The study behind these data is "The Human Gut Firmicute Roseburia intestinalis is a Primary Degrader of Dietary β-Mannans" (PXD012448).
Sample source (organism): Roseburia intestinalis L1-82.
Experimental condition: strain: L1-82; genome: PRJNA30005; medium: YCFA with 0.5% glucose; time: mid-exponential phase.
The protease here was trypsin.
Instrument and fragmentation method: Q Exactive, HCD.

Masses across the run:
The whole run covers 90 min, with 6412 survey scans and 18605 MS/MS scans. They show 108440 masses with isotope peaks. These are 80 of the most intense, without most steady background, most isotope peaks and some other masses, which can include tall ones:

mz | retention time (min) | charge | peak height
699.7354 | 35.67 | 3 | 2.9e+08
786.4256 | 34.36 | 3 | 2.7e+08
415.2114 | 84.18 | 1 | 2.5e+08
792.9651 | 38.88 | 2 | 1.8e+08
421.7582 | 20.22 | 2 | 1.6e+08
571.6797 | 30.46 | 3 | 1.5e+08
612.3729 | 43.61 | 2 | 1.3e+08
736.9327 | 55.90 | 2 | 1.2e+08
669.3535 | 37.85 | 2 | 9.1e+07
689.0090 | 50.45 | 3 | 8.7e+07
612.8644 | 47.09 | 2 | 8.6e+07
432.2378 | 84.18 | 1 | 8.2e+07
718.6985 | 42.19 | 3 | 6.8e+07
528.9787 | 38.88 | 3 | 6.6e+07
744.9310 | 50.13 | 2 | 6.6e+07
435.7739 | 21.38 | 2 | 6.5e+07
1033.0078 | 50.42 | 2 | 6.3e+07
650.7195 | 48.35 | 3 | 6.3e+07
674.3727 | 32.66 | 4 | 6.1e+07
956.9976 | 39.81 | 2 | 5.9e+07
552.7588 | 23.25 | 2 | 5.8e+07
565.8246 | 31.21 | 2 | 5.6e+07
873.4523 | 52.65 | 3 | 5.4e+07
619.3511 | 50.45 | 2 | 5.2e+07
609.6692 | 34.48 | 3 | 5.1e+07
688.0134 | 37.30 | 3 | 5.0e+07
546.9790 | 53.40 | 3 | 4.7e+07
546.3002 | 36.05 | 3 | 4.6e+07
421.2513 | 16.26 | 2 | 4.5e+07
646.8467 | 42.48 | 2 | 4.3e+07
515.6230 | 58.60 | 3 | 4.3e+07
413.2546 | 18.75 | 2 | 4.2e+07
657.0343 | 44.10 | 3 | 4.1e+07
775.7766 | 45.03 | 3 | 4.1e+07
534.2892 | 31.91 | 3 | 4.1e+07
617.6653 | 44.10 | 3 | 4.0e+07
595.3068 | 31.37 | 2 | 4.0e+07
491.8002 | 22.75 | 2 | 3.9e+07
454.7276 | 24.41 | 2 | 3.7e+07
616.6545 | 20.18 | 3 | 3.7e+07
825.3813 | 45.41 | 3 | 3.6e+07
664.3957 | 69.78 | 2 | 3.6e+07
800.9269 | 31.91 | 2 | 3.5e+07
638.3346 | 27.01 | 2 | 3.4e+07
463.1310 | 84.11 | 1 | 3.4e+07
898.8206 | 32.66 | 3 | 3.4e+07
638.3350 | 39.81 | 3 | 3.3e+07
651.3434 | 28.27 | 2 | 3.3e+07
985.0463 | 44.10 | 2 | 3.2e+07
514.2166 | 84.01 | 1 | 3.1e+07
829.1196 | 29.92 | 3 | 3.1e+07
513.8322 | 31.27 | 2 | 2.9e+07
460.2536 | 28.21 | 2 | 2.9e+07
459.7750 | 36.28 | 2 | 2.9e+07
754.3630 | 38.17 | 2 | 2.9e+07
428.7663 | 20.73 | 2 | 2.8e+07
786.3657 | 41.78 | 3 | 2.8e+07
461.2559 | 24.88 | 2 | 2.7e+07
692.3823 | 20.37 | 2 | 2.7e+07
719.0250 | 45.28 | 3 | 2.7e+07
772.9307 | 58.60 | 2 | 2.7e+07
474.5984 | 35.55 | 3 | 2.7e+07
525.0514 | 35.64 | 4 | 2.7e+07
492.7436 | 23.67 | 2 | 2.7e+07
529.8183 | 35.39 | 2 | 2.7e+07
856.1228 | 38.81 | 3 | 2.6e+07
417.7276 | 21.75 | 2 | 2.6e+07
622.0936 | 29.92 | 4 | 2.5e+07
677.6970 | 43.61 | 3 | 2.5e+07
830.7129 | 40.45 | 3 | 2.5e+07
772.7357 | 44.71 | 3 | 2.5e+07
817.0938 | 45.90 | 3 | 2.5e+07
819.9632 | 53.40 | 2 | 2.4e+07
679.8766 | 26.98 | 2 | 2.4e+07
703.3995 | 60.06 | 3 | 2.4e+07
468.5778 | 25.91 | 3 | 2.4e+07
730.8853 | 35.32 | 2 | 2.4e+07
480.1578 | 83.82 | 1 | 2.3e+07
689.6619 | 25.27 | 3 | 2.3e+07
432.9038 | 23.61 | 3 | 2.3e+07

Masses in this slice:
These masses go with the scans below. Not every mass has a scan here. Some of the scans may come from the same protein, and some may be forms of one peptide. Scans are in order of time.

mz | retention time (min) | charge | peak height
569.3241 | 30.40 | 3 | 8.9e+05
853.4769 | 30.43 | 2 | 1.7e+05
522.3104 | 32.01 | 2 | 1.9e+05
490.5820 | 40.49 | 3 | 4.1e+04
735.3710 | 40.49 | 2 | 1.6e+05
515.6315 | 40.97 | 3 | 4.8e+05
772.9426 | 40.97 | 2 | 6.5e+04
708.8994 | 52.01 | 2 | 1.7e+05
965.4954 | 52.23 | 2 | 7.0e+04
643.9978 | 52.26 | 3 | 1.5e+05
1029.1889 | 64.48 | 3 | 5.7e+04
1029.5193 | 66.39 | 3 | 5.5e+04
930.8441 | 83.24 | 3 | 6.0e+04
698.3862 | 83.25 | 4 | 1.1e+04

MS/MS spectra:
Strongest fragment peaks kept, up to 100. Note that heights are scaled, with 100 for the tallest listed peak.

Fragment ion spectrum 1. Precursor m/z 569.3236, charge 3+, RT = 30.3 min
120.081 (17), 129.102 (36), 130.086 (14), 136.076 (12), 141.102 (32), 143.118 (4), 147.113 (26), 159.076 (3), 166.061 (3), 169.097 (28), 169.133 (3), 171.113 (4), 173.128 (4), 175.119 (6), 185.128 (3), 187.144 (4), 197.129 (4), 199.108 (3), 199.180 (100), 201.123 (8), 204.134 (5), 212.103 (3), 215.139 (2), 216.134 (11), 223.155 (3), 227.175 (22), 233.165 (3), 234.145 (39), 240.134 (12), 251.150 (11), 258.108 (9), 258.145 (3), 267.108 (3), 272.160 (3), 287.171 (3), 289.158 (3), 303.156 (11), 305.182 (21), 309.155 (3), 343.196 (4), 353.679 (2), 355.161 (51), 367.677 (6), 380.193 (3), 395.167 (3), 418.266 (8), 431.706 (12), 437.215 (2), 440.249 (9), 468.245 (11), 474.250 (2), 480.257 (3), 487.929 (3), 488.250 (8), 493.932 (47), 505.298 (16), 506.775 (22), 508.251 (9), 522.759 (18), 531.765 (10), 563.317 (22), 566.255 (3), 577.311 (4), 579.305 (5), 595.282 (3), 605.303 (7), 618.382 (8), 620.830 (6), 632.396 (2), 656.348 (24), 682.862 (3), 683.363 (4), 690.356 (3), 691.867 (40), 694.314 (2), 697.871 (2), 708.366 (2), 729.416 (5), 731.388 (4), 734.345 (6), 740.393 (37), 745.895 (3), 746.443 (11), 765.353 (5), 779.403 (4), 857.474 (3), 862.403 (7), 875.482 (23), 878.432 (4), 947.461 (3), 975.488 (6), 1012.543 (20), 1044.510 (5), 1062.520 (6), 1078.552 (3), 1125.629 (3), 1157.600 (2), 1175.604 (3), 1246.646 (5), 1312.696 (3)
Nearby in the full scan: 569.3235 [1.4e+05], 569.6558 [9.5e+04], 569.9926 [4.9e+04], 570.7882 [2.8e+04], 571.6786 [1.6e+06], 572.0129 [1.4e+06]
Peak identities: 129.102 y1-H2O+ | 130.086 y1-NH3+ | 141.102 int PA-CO | 147.113 y1+ | 159.076 int AS | 169.097 int PA | 185.128 int LA | 199.180 a2+ | 201.123 y4-NH3++ | 216.134 y2-H2O+ | 223.155 int IH-CO | 227.175 b2+ | 234.145 y2+ | 240.134 int PAA | 251.150 int IH | 258.108 int EQ | 267.108 int HE | 272.160 int SLA | 287.171 y3-H2O+ | 305.182 y3+ | 355.161 int PAAD | 380.193 int IHE | 395.167 int HEQ | 418.266 y4+ | 437.215 int ADIH | 468.245 int PAADI | 493.932 y14+++ | 505.298 y5+ | 506.775 y9++ | 508.251 int IHEQ | 563.317 y10++ | 605.303 int PAADIH | 618.382 y6+ | 620.830 y11++ | 656.348 y12++ | 682.862 y13-H2O++ | 683.363 y13-H2O++ 13C | 691.867 y13++ | 729.416 y7-NH3+ | 731.388 y14-H2O++ | 740.393 y14++ | 746.443 y7+ | 857.474 y8-H2O+ | 875.482 y8+ | 1012.543 y9+ | 1125.629 y10+
Top candidate: LIPAADIHEQISLASK - almost certain

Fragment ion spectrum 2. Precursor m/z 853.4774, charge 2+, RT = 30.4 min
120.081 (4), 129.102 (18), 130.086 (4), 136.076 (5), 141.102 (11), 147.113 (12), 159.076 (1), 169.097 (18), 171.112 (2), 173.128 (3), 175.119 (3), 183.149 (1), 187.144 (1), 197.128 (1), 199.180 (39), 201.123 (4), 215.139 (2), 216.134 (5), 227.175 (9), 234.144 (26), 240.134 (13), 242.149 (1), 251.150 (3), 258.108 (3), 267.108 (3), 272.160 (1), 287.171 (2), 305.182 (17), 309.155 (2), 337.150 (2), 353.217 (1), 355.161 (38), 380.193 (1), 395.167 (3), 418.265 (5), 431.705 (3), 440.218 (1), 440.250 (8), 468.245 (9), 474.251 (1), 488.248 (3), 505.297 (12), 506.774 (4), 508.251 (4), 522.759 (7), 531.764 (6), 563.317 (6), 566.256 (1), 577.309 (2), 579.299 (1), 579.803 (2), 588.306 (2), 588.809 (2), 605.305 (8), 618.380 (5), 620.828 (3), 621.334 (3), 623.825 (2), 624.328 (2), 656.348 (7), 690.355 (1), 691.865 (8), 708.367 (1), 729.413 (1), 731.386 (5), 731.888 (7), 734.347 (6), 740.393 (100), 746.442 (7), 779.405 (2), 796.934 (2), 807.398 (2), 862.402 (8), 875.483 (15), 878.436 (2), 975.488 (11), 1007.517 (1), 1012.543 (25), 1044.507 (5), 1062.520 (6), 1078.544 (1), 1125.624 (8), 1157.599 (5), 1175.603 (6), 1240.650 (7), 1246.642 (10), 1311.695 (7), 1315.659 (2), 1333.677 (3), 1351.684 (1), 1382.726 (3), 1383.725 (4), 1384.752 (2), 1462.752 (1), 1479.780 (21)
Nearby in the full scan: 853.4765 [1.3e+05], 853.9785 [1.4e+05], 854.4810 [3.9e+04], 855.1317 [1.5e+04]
Same neutral mass as scan 1, at another charge and at about the same time. The peaks in common include scan 1's y9+, y9++, y10+, y10++, y11++, y12++, y13++ and y14++.
Peak identities: 129.102 y1-H2O+ | 130.086 y1-NH3+ | 141.102 int PA-CO | 147.113 y1+ | 159.076 int AS | 169.097 int PA | 173.128 int IS-CO | 199.180 a2+ | 201.123 int IS | 216.134 y2-H2O+ | 227.175 b2+ | 234.144 y2+ | 240.134 int PAA | 242.149 int QI | 251.150 int IH | 258.108 int EQ | 267.108 int HE | 272.160 int SLA | 287.171 y3-H2O+ | 305.182 y3+ | 353.217 int IPAA | 355.161 int PAAD | 380.193 int IHE | 395.167 int HEQ | 418.265 y4+ | 468.245 int PAADI | 505.297 y5+ | 506.774 y9++ | 508.251 int IHEQ | 563.317 y10++ | 605.305 int PAADIH | 618.380 y6+ | 620.828 y11++ | 621.334 y11++ 13C | 656.348 y12++ | 691.865 y13++ | 729.413 y7-NH3+ | 731.386 y14-H2O++ | 731.888 y14-H2O++ 13C | 740.393 y14++ | 746.442 y7+ | 796.934 y15++ | 875.483 y8+ | 1012.543 y9+ | 1125.624 y10+ | 1240.650 y11+ | 1311.695 y12+ | 1382.726 y13+ | 1383.725 y13+ 13C | 1384.752 b13-NH3+ | 1462.752 y14-NH3+ | 1479.780 y14+
Top candidate: LIPAADIHEQISLASK - almost certain

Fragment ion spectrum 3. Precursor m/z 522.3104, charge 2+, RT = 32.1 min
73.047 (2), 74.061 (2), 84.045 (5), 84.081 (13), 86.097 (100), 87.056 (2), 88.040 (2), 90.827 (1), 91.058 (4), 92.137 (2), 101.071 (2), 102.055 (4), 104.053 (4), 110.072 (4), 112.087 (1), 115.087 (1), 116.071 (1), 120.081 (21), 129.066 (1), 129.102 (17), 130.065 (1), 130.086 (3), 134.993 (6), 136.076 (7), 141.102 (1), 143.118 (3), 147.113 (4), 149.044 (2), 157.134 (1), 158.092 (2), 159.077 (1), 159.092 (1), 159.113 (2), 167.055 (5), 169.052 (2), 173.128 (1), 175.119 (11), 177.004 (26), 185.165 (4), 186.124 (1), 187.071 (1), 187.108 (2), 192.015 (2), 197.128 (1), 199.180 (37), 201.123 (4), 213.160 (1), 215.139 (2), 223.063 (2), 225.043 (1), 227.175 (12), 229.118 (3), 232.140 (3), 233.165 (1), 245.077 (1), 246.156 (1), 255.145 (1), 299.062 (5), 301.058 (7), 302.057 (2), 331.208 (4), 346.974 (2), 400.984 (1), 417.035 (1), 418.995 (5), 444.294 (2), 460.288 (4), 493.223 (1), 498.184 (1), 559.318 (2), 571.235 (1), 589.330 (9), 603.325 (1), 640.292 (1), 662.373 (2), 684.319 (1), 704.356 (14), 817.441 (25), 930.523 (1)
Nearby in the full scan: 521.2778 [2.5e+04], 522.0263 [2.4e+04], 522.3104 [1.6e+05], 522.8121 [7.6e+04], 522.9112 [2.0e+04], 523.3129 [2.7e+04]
Peak identities: 74.061 imm. T | 84.045 imm. E-H2O | 86.097 imm. L/I | 88.040 imm. D | 102.055 imm. E | 112.087 imm. R-NH3 | 158.092 y1-NH3+ | 175.119 y1+ | 197.128 int TL-H2O | 199.180 a2+ | 201.123 int ID-CO | 215.139 int TL | 227.175 b2+ | 229.118 int ID | 245.077 int DE | 246.156 y2+ | 460.288 y4+ | 589.330 y5+ | 704.356 y6+ | 817.441 y7+ | 930.523 y8+
Top candidate: LIIDETLAR - almost certain

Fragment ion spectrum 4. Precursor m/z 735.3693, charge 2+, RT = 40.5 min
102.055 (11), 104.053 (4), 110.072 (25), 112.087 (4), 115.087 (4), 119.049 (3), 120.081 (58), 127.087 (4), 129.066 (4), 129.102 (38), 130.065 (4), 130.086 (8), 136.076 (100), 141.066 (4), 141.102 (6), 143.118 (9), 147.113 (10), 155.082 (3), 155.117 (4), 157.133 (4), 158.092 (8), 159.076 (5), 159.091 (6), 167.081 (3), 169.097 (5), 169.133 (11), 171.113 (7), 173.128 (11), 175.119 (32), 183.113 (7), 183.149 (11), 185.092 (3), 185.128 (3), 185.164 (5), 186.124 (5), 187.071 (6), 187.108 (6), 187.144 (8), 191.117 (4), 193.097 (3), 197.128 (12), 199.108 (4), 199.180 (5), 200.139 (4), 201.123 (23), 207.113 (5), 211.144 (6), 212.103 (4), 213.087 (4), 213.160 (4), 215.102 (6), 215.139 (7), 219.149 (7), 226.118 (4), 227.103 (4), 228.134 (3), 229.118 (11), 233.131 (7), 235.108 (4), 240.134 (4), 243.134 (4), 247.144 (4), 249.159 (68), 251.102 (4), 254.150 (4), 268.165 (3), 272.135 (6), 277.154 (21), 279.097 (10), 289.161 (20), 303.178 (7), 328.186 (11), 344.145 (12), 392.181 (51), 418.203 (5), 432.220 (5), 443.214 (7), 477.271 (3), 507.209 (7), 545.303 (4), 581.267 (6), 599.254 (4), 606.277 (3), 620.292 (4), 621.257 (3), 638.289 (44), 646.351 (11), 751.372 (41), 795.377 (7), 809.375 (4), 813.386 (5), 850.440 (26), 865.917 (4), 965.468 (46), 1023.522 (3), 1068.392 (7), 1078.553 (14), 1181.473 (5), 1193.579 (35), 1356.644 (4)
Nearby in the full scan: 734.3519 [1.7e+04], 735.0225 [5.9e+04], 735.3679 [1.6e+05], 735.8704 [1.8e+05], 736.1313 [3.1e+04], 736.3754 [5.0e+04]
Peak identities: 102.055 imm. E | 112.087 imm. R-NH3 | 136.076 imm. Y | 143.118 int IG-CO | 158.092 y1-NH3+ | 171.113 int IG | 175.119 y1+ | 185.164 int VI-CO | 187.108 int DV-CO | 201.123 int DI-CO | 213.160 int VI | 215.102 int DV | 229.118 int DI | 249.159 a2+ | 251.102 int YD-CO | 272.135 y2-NH3+ | 277.154 b2+ | 279.097 int YD | 289.161 y2+ | 328.186 int IDV | 344.145 int DID | 392.181 b3+ | 418.203 y3+ | 443.214 int DIDV | 507.209 int YDID | 581.267 y4+ | 620.292 b5+ | 621.257 y5-NH3+ | 638.289 y5+ | 751.372 y6+ | 850.440 y7+ | 965.468 y8+ | 1078.553 y9+ | 1193.579 y10+ | 1356.644 y11+
Top candidate: LYDIDVIGYENR - almost certain

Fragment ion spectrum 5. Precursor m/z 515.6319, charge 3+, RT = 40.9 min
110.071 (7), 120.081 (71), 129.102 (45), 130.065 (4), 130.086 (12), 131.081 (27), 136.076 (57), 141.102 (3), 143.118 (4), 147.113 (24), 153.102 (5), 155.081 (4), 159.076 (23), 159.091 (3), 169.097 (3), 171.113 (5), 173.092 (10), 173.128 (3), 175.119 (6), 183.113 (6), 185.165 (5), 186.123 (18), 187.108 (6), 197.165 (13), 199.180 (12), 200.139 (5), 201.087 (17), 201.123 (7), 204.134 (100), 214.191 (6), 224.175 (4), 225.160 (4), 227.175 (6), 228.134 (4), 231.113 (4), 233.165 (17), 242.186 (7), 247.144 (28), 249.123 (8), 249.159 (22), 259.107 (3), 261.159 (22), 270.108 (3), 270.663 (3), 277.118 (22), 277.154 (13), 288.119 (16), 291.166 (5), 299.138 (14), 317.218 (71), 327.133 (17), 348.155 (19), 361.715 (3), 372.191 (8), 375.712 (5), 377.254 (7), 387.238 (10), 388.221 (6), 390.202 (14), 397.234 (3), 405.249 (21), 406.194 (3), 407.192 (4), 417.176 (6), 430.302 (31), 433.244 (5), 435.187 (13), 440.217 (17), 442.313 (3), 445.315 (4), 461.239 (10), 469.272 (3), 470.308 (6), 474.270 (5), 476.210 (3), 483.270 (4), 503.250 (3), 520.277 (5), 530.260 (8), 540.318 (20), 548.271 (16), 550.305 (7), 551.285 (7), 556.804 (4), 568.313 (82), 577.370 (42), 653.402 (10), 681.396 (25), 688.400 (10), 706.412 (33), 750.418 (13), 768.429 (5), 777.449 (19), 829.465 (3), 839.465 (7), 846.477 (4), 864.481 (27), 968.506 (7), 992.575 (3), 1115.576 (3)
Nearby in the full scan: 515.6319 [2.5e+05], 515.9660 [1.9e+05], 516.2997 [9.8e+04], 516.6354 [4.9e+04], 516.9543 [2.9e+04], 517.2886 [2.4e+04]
Peak identities: 120.081 imm. F | 129.102 y1-H2O+ | 130.086 y1-NH3+ | 131.081 int SA-CO | 136.076 imm. Y | 143.118 int IG-CO | 147.113 y1+ | 159.076 int SA | 171.113 int IG | 173.092 int AE-CO | 173.128 int IS-CO | 183.113 int IS-H2O | 186.123 y2-H2O+ | 187.108 y2-NH3+ | 199.180 int LI-CO | 201.087 int AE | 201.123 int IS | 204.134 y2+ | 214.191 a2+ | 224.175 b2-H2O+ | 225.160 b2-NH3+ | 227.175 int LI | 233.165 int FL-CO | 242.186 b2+ | 249.123 int EF-CO | 249.159 int LY-CO | 259.107 int EF-H2O | 261.159 int FL | 270.108 int SAE-H2O | 277.118 int EF | 277.154 int LY | 288.119 int SAE | 299.138 int YY-CO | 317.218 y3+ | 327.133 int YY | 348.155 int AEF | 372.191 int EFL-H2O | 375.712 b6-H2O++ | 377.254 a3+ | 387.238 b3-H2O+ | 388.221 b3-NH3+ | 390.202 int EFL | 405.249 b3+ | 430.302 y4+ | 435.187 int SAEF | 440.217 int LYY | 461.239 int AEFL | 540.318 a4+ | 550.305 b4-H2O+ | 551.285 b4-NH3+ | 568.313 b4+ | 577.370 y5+ | 653.402 a5+ | 681.396 b5+ | 688.400 y6-H2O+ | 706.412 y6+ | 750.418 b6-H2O+ | 768.429 b6+ | 777.449 y7+ | 839.465 b7+ | 846.477 y8-H2O+ | 864.481 y8+ | 968.506 b8+ | 1115.576 b9+
Top candidate: KLYYISAEFLIGK - almost certain

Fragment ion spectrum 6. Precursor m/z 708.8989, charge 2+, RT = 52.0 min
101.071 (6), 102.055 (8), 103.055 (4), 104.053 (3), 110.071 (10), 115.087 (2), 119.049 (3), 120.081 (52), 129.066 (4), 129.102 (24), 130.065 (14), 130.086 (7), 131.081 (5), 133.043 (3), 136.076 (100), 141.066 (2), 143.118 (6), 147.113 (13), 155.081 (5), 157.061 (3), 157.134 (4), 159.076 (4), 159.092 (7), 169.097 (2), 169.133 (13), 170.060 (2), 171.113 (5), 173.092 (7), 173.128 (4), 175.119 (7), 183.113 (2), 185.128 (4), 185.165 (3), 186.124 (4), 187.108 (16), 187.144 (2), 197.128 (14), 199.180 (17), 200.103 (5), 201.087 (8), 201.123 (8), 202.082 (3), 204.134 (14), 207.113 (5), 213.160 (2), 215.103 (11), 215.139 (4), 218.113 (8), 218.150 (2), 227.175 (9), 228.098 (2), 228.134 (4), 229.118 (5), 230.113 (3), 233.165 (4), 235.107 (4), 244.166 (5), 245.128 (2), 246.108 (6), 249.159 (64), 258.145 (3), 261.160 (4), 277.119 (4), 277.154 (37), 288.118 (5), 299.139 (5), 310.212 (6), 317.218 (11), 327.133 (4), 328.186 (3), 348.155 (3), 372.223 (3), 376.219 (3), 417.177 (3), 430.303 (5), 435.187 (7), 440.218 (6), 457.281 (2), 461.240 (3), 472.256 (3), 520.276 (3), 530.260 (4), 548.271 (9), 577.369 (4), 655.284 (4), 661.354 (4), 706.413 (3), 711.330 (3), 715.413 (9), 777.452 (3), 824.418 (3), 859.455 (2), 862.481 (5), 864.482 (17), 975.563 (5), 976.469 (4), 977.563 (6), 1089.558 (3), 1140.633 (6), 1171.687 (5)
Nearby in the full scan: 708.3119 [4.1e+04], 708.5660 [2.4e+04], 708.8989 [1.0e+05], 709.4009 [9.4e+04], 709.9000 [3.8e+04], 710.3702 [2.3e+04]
Compared with scan 5, the neutral mass is about 128.09 Da lighter. Shared peaks include that scan's y1+, y2+, y3+, y4+, y5+, y6+, y7+ and y8+. Shifted by that mass: that scan's b3+ to 277.154 (b2+ here), b4+ to 440.218 (b3+ here).
Peak identities: 102.055 imm. E | 120.081 imm. F | 129.102 y1-H2O+ | 130.086 y1-NH3+ | 131.081 int SA-CO | 136.076 imm. Y | 141.066 int SA-H2O | 143.118 int IG-CO | 147.113 y1+ | 159.076 int SA | 171.113 int IG | 173.092 int AE-CO | 173.128 int IS-CO | 183.113 int IS-H2O | 186.124 y2-H2O+ | 187.108 y2-NH3+ | 199.180 int LI-CO | 201.087 int AE | 201.123 int IS | 204.134 y2+ | 227.175 int LI | 233.165 int FL-CO | 249.159 a2+ | 261.160 int FL | 277.119 int EF | 277.154 b2+ | 288.118 int SAE | 299.139 int YY-CO | 317.218 y3+ | 327.133 int YY | 348.155 int AEF | 430.303 y4+ | 435.187 int SAEF | 440.218 b3+ | 461.240 int AEFL | 577.369 y5+ | 706.413 y6+ | 777.452 y7+ | 864.482 y8+ | 977.563 y9+ | 1140.633 y10+
Top candidate: LYYISAEFLIGK - highly likely

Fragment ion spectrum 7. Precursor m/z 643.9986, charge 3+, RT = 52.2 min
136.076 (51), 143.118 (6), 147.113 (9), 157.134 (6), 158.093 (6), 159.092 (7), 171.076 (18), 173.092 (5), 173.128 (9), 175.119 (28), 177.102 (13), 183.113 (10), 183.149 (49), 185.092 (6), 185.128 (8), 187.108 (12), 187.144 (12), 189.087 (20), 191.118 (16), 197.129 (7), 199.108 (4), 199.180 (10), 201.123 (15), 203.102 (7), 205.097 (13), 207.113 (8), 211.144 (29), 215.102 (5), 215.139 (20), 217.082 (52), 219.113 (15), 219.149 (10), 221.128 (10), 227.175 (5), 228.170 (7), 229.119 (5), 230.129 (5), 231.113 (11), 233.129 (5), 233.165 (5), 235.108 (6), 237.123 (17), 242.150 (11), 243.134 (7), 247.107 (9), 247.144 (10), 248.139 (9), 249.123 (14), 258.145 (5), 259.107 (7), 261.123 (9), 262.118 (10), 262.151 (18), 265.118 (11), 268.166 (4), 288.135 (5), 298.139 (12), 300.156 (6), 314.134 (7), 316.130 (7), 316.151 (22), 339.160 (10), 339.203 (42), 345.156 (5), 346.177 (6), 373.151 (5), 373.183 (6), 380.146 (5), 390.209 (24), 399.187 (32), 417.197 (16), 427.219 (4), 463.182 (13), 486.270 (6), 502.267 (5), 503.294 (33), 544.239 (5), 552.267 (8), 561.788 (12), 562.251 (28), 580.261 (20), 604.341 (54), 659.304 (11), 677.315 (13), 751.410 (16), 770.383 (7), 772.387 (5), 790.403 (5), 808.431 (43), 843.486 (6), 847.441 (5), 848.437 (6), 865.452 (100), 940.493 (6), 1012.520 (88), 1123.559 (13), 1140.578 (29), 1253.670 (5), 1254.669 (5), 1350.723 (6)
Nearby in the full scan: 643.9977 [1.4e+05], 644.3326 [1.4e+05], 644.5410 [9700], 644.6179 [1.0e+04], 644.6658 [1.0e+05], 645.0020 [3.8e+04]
Peak identities: 136.076 imm. Y | 158.093 y1-NH3+ | 173.128 int VT-CO | 175.119 y1+ | 177.102 int FG-CO | 183.113 int VT-H2O | 183.149 int PI-CO | 187.108 int DV-CO | 187.144 int TL-CO | 189.087 a2+ | 197.129 int TL-H2O | 201.123 int VT | 205.097 int FG | 211.144 int PI | 215.102 int DV | 215.139 int TL | 217.082 b2+ | 221.128 int FT-CO | 231.113 int FT-H2O | 233.129 int YP-CO | 237.123 int TY-CO | 242.150 int IQ | 247.107 int TY-H2O | 249.123 int FT | 261.123 int YP | 262.118 int FGG | 262.151 y2+ | 265.118 int TY | 298.139 b3-H2O+ | 316.151 b3+ | 339.203 int PIQ | 373.183 y3-NH3+ | 390.209 y3+ | 399.187 b4-H2O+ | 417.197 b4+ | 486.270 y4-NH3+ | 502.267 int YPIQ | 503.294 y4+ | 552.267 a5+ | 561.788 y10-H2O++ | 562.251 b5-H2O+ | 580.261 b5+ | 604.341 y5+ | 659.304 b6-H2O+ | 677.315 b6+ | 751.410 y6+ | 772.387 b7-H2O+ | 790.403 b7+ | 808.431 y7+ | 847.441 y8-H2O+ | 848.437 y8-H2O+ 13C | 865.452 y8+ | 1012.520 y9+ | 1123.559 y10-NH3+ | 1140.578 y10+ | 1253.670 y11+ | 1254.669 y11+ 13C | 1350.723 y12+
Top candidate: TDVTYPIQFGGFTLQSR - almost certain

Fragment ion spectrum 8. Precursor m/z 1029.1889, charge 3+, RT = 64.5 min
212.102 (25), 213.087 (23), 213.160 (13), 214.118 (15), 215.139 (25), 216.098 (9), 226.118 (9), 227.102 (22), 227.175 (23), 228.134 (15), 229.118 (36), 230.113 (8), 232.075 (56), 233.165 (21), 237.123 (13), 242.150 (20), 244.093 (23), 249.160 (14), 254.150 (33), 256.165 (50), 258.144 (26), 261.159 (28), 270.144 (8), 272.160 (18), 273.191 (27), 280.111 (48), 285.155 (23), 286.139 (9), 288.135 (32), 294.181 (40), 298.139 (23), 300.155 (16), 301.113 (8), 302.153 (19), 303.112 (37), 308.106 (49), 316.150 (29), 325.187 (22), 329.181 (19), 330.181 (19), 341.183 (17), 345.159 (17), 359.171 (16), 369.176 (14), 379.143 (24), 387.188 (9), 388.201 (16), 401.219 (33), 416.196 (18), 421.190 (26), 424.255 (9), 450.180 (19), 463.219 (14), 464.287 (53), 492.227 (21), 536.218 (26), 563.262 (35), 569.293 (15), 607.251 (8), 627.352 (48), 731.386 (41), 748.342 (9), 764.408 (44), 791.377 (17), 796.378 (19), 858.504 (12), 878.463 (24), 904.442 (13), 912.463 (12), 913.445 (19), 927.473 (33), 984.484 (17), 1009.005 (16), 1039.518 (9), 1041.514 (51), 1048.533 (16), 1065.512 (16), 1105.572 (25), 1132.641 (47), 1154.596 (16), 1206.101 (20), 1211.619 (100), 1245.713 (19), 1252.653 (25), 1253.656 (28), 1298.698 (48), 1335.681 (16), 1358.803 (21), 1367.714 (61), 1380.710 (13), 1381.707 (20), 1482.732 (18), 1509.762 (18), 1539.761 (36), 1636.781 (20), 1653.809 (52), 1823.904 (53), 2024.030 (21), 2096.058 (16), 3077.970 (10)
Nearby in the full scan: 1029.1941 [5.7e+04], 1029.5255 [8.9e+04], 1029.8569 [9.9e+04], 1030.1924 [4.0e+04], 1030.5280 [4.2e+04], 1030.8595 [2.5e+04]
Peak identities: 214.118 int GVG | 254.150 int SIA-H2O | 256.165 b3+ | 258.144 int SLG | 272.160 int SIA | 285.155 int GLN | 294.181 y2+ | 298.139 int LDS-H2O | 303.112 int AAC[Carbamidomethyl] | 316.150 int LDS | 329.181 int ASLG | 379.143 int AC[Carbamidomethyl]F | 387.188 int DSIA | 388.201 a4+ | 416.196 b4+ | 421.190 int C[Carbamidomethyl]FL | 450.180 int AAC[Carbamidomethyl]F | 463.219 int FLDS | 464.287 y4+ | 492.227 int AC[Carbamidomethyl]FL | 536.218 int C[Carbamidomethyl]FLD | 563.262 b5+ | 569.293 y9-NH3++ | 627.352 y5+ | 764.408 y6+ | 791.377 b7+ | 912.463 y17++ | 927.473 y7+ | 1039.518 y20-NH3++ | 1041.514 y8+ | 1154.596 y9+ | 1211.619 y10+ | 1335.681 y25++ | 1367.714 y12+ | 1482.732 y13+ | 1539.761 y14+ | 1636.781 y15-NH3+ | 1653.809 y15+ | 1823.904 y17+ | 2024.030 y19+
Top candidate: LAAC[Carbamidomethyl]FLDSIASLGLNGDGVGLNYHYGLFK - almost certain

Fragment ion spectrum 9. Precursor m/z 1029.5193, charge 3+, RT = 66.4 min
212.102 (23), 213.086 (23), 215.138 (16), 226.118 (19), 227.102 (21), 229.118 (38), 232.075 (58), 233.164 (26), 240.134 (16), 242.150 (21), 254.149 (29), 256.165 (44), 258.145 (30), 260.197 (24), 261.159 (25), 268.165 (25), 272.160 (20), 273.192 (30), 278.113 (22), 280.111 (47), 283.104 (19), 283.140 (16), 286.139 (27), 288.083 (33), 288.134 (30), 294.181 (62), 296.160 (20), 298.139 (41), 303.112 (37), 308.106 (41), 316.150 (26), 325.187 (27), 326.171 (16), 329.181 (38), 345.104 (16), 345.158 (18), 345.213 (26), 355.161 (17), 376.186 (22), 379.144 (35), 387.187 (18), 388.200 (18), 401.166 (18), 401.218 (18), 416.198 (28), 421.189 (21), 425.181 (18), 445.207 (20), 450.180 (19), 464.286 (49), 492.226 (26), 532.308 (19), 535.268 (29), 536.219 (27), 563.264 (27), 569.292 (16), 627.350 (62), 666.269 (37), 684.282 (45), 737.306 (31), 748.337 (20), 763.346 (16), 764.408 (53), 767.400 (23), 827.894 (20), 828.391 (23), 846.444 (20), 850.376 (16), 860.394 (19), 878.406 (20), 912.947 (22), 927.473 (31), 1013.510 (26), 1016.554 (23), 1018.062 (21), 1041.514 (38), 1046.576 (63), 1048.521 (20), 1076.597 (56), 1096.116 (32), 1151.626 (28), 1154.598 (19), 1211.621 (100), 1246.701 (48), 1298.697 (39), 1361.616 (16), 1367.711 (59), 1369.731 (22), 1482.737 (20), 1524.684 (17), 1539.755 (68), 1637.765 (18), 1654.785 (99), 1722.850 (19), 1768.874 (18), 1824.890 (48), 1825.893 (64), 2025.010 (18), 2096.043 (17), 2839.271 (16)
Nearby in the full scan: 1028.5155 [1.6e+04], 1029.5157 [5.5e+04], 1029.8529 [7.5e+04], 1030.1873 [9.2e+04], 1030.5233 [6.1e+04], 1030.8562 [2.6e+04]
Against scan 8, the neutral mass is about 0.99 Da heavier. Recurring here: that scan's y6+, y7+, y8+, y9+, y10+, y12+, y13+ and y14+. Moved by the same mass, divided by the ion's charge: scan 8's y15+ to 1654.785, y17+ to 1824.890, y17++ to 912.947, y19+ to 2025.010.
Peak identities: 240.134 int SLG-H2O | 254.149 int SIA-H2O | 256.165 b3+ | 258.145 int SLG | 272.160 int SIA | 286.139 int GLN[Deamidated] | 288.083 int N[Deamidated]GD | 294.181 y2+ | 298.139 int LDS-H2O | 303.112 int AAC[Carbamidomethyl] | 316.150 int LDS | 329.181 int ASLG | 345.104 int N[Deamidated]GDG | 376.186 int FLD | 379.144 int AC[Carbamidomethyl]F | 387.187 int DSIA | 388.200 a4+ | 401.166 int LN[Deamidated]GD | 416.198 b4+ | 421.189 int C[Carbamidomethyl]FL | 450.180 int AAC[Carbamidomethyl]F | 464.286 y4+ | 492.226 int AC[Carbamidomethyl]FL | 535.268 a5+ | 536.219 int C[Carbamidomethyl]FLD | 563.264 b5+ | 569.292 y9-NH3++ | 627.350 y5+ | 764.408 y6+ | 827.894 y15++ | 828.391 y15++ 13C | 860.394 b8-H2O+ | 878.406 b8+ | 912.947 y17++ | 927.473 y7+ | 1041.514 y8+ | 1048.521 y20++ | 1154.598 y9+ | 1211.621 y10+ | 1367.711 y12+ | 1482.737 y13+ | 1539.755 y14+ | 1637.765 y15-NH3+ | 1654.785 y15+ | 1824.890 y17+ | 1825.893 y17+ 13C | 2025.010 y19+ | 2096.043 y20+
Top candidate: LAAC[Carbamidomethyl]FLDSIASLGLN[Deamidated]GDGVGLNYHYGLFK - almost certain

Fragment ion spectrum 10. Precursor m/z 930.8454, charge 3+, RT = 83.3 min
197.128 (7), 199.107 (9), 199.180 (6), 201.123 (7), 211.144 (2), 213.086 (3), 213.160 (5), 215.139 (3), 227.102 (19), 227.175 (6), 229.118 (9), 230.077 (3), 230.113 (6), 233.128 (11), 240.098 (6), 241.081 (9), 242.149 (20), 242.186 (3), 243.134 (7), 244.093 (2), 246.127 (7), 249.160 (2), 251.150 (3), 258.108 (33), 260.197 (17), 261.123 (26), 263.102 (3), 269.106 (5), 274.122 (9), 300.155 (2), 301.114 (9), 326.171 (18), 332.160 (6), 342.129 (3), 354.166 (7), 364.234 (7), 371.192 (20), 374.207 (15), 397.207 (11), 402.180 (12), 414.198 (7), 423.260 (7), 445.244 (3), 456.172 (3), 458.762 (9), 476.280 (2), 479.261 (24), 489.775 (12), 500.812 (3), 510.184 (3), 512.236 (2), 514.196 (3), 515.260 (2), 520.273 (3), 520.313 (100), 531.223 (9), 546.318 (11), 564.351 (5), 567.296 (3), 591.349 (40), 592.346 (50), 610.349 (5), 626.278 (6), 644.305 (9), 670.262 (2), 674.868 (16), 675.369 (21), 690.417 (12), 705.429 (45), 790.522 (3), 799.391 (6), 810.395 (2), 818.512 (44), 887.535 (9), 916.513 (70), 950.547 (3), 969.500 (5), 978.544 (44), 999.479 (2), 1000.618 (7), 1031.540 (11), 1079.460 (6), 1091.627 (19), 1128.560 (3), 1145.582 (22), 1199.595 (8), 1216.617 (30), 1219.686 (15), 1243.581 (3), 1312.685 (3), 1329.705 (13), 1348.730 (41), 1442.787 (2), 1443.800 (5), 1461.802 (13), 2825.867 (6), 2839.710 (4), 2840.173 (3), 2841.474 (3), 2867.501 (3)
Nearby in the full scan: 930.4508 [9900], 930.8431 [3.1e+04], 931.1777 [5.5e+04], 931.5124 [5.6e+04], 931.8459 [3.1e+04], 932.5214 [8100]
Peak identities: 199.107 int PE-CO | 199.180 int II-CO | 201.123 a2+ | 213.086 int DP | 215.139 int EL-CO | 227.102 int PE | 227.175 int II | 229.118 b2+ | 230.077 int ND | 230.113 int QE-CO | 233.128 int PY-CO | 240.098 int QE-H2O | 242.149 int LQ | 242.186 y2-H2O+ | 243.134 int EL | 246.127 int LC[Carbamidomethyl]-CO | 251.150 int IH | 258.108 int QE | 260.197 y2+ | 261.123 int PY | 274.122 int LC[Carbamidomethyl] | 300.155 int EVA | 301.114 int AND | 326.171 int PEV | 332.160 int APY | 342.129 int DPE | 364.234 int IIH | 371.192 int LQE | 374.207 int PYL | 397.207 int PEVA | 402.180 int C[Carbamidomethyl]LQ | 414.198 int IAND | 423.260 y3+ | 445.244 int APYL | 456.172 int NDPE | 458.762 y8++ | 479.261 b4+ | 489.775 b8++ | 515.260 int LC[Carbamidomethyl]LQ | 520.313 y4+ | 531.223 int C[Carbamidomethyl]LQE | 546.318 b9++ | 564.351 a5+ | 591.349 y5+ | 592.346 b5+ | 610.349 b10++ | 674.868 b11++ | 675.369 b11++ 13C | 690.417 y6+ | 705.429 b6+ | 790.522 a7+ | 818.512 b7+ | 916.513 y8+ | 950.547 a8+ | 978.544 b8+ | 1031.540 y9+ | 1091.627 b9+ | 1128.560 y10-NH3+ | 1145.582 y10+ | 1199.595 y11-NH3+ | 1216.617 y11+ | 1219.686 b10+ | 1312.685 y12-NH3+ | 1329.705 y12+ | 1348.730 b11+ | 1442.787 y13+ | 1443.800 b12-H2O+ | 1461.802 b12+
Top candidate: DIIHLILC[Carbamidomethyl]LQELIANDPEVAPYLK - almost certain

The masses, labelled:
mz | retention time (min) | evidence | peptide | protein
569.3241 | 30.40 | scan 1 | LIPAADIHEQISLASK | Alpha-1,4 glucan phosphorylase (A0A173TDU6)
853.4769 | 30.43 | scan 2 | LIPAADIHEQISLASK | Alpha-1,4 glucan phosphorylase (A0A173TDU6)
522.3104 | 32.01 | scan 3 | LIIDETLAR | Alpha-1,4 glucan phosphorylase (A0A173TDU6)
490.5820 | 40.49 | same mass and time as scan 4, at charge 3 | LYDIDVIGYENR | Alpha-1,4 glucan phosphorylase (A0A173TDU6)
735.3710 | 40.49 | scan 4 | LYDIDVIGYENR | Alpha-1,4 glucan phosphorylase (A0A173TDU6)
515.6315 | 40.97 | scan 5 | KLYYISAEFLIGK | Alpha-1,4 glucan phosphorylase (A0A173TDU6)
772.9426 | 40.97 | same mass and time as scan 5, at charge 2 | KLYYISAEFLIGK | Alpha-1,4 glucan phosphorylase (A0A173TDU6)
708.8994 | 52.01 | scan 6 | LYYISAEFLIGK | Alpha-1,4 glucan phosphorylase (A0A173TDU6)
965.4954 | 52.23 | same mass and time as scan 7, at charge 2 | TDVTYPIQFGGFTLQSR | Alpha-1,4 glucan phosphorylase (A0A173TDU6)
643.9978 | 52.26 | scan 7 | TDVTYPIQFGGFTLQSR | Alpha-1,4 glucan phosphorylase (A0A173TDU6)
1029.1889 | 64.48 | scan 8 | LAAC[Carbamidomethyl]FLDSIASLGLNGDGVGLNYHYGLFK | Alpha-1,4 glucan phosphorylase (A0A173TDU6)
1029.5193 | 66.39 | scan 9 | LAAC[Carbamidomethyl]FLDSIASLGLN[Deamidated]GDGVGLNYHYGLFK | Alpha-1,4 glucan phosphorylase (A0A173TDU6)
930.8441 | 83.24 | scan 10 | DIIHLILC[Carbamidomethyl]LQELIANDPEVAPYLK | Alpha-1,4 glucan phosphorylase (A0A173TDU6)
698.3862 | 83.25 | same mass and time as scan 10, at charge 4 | DIIHLILC[Carbamidomethyl]LQELIANDPEVAPYLK | Alpha-1,4 glucan phosphorylase (A0A173TDU6)

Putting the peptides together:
- Scans 1, 2, 3, 4, 5, 6, 7, 8, 9 and 10: 8 peptides of Alpha-1,4 glucan phosphorylase (malP_2, A0A173TDU6). These scans cover residues 68-80, 126-154, 179-207, 270-278, 561-584 and 599-614 of its 772 residues.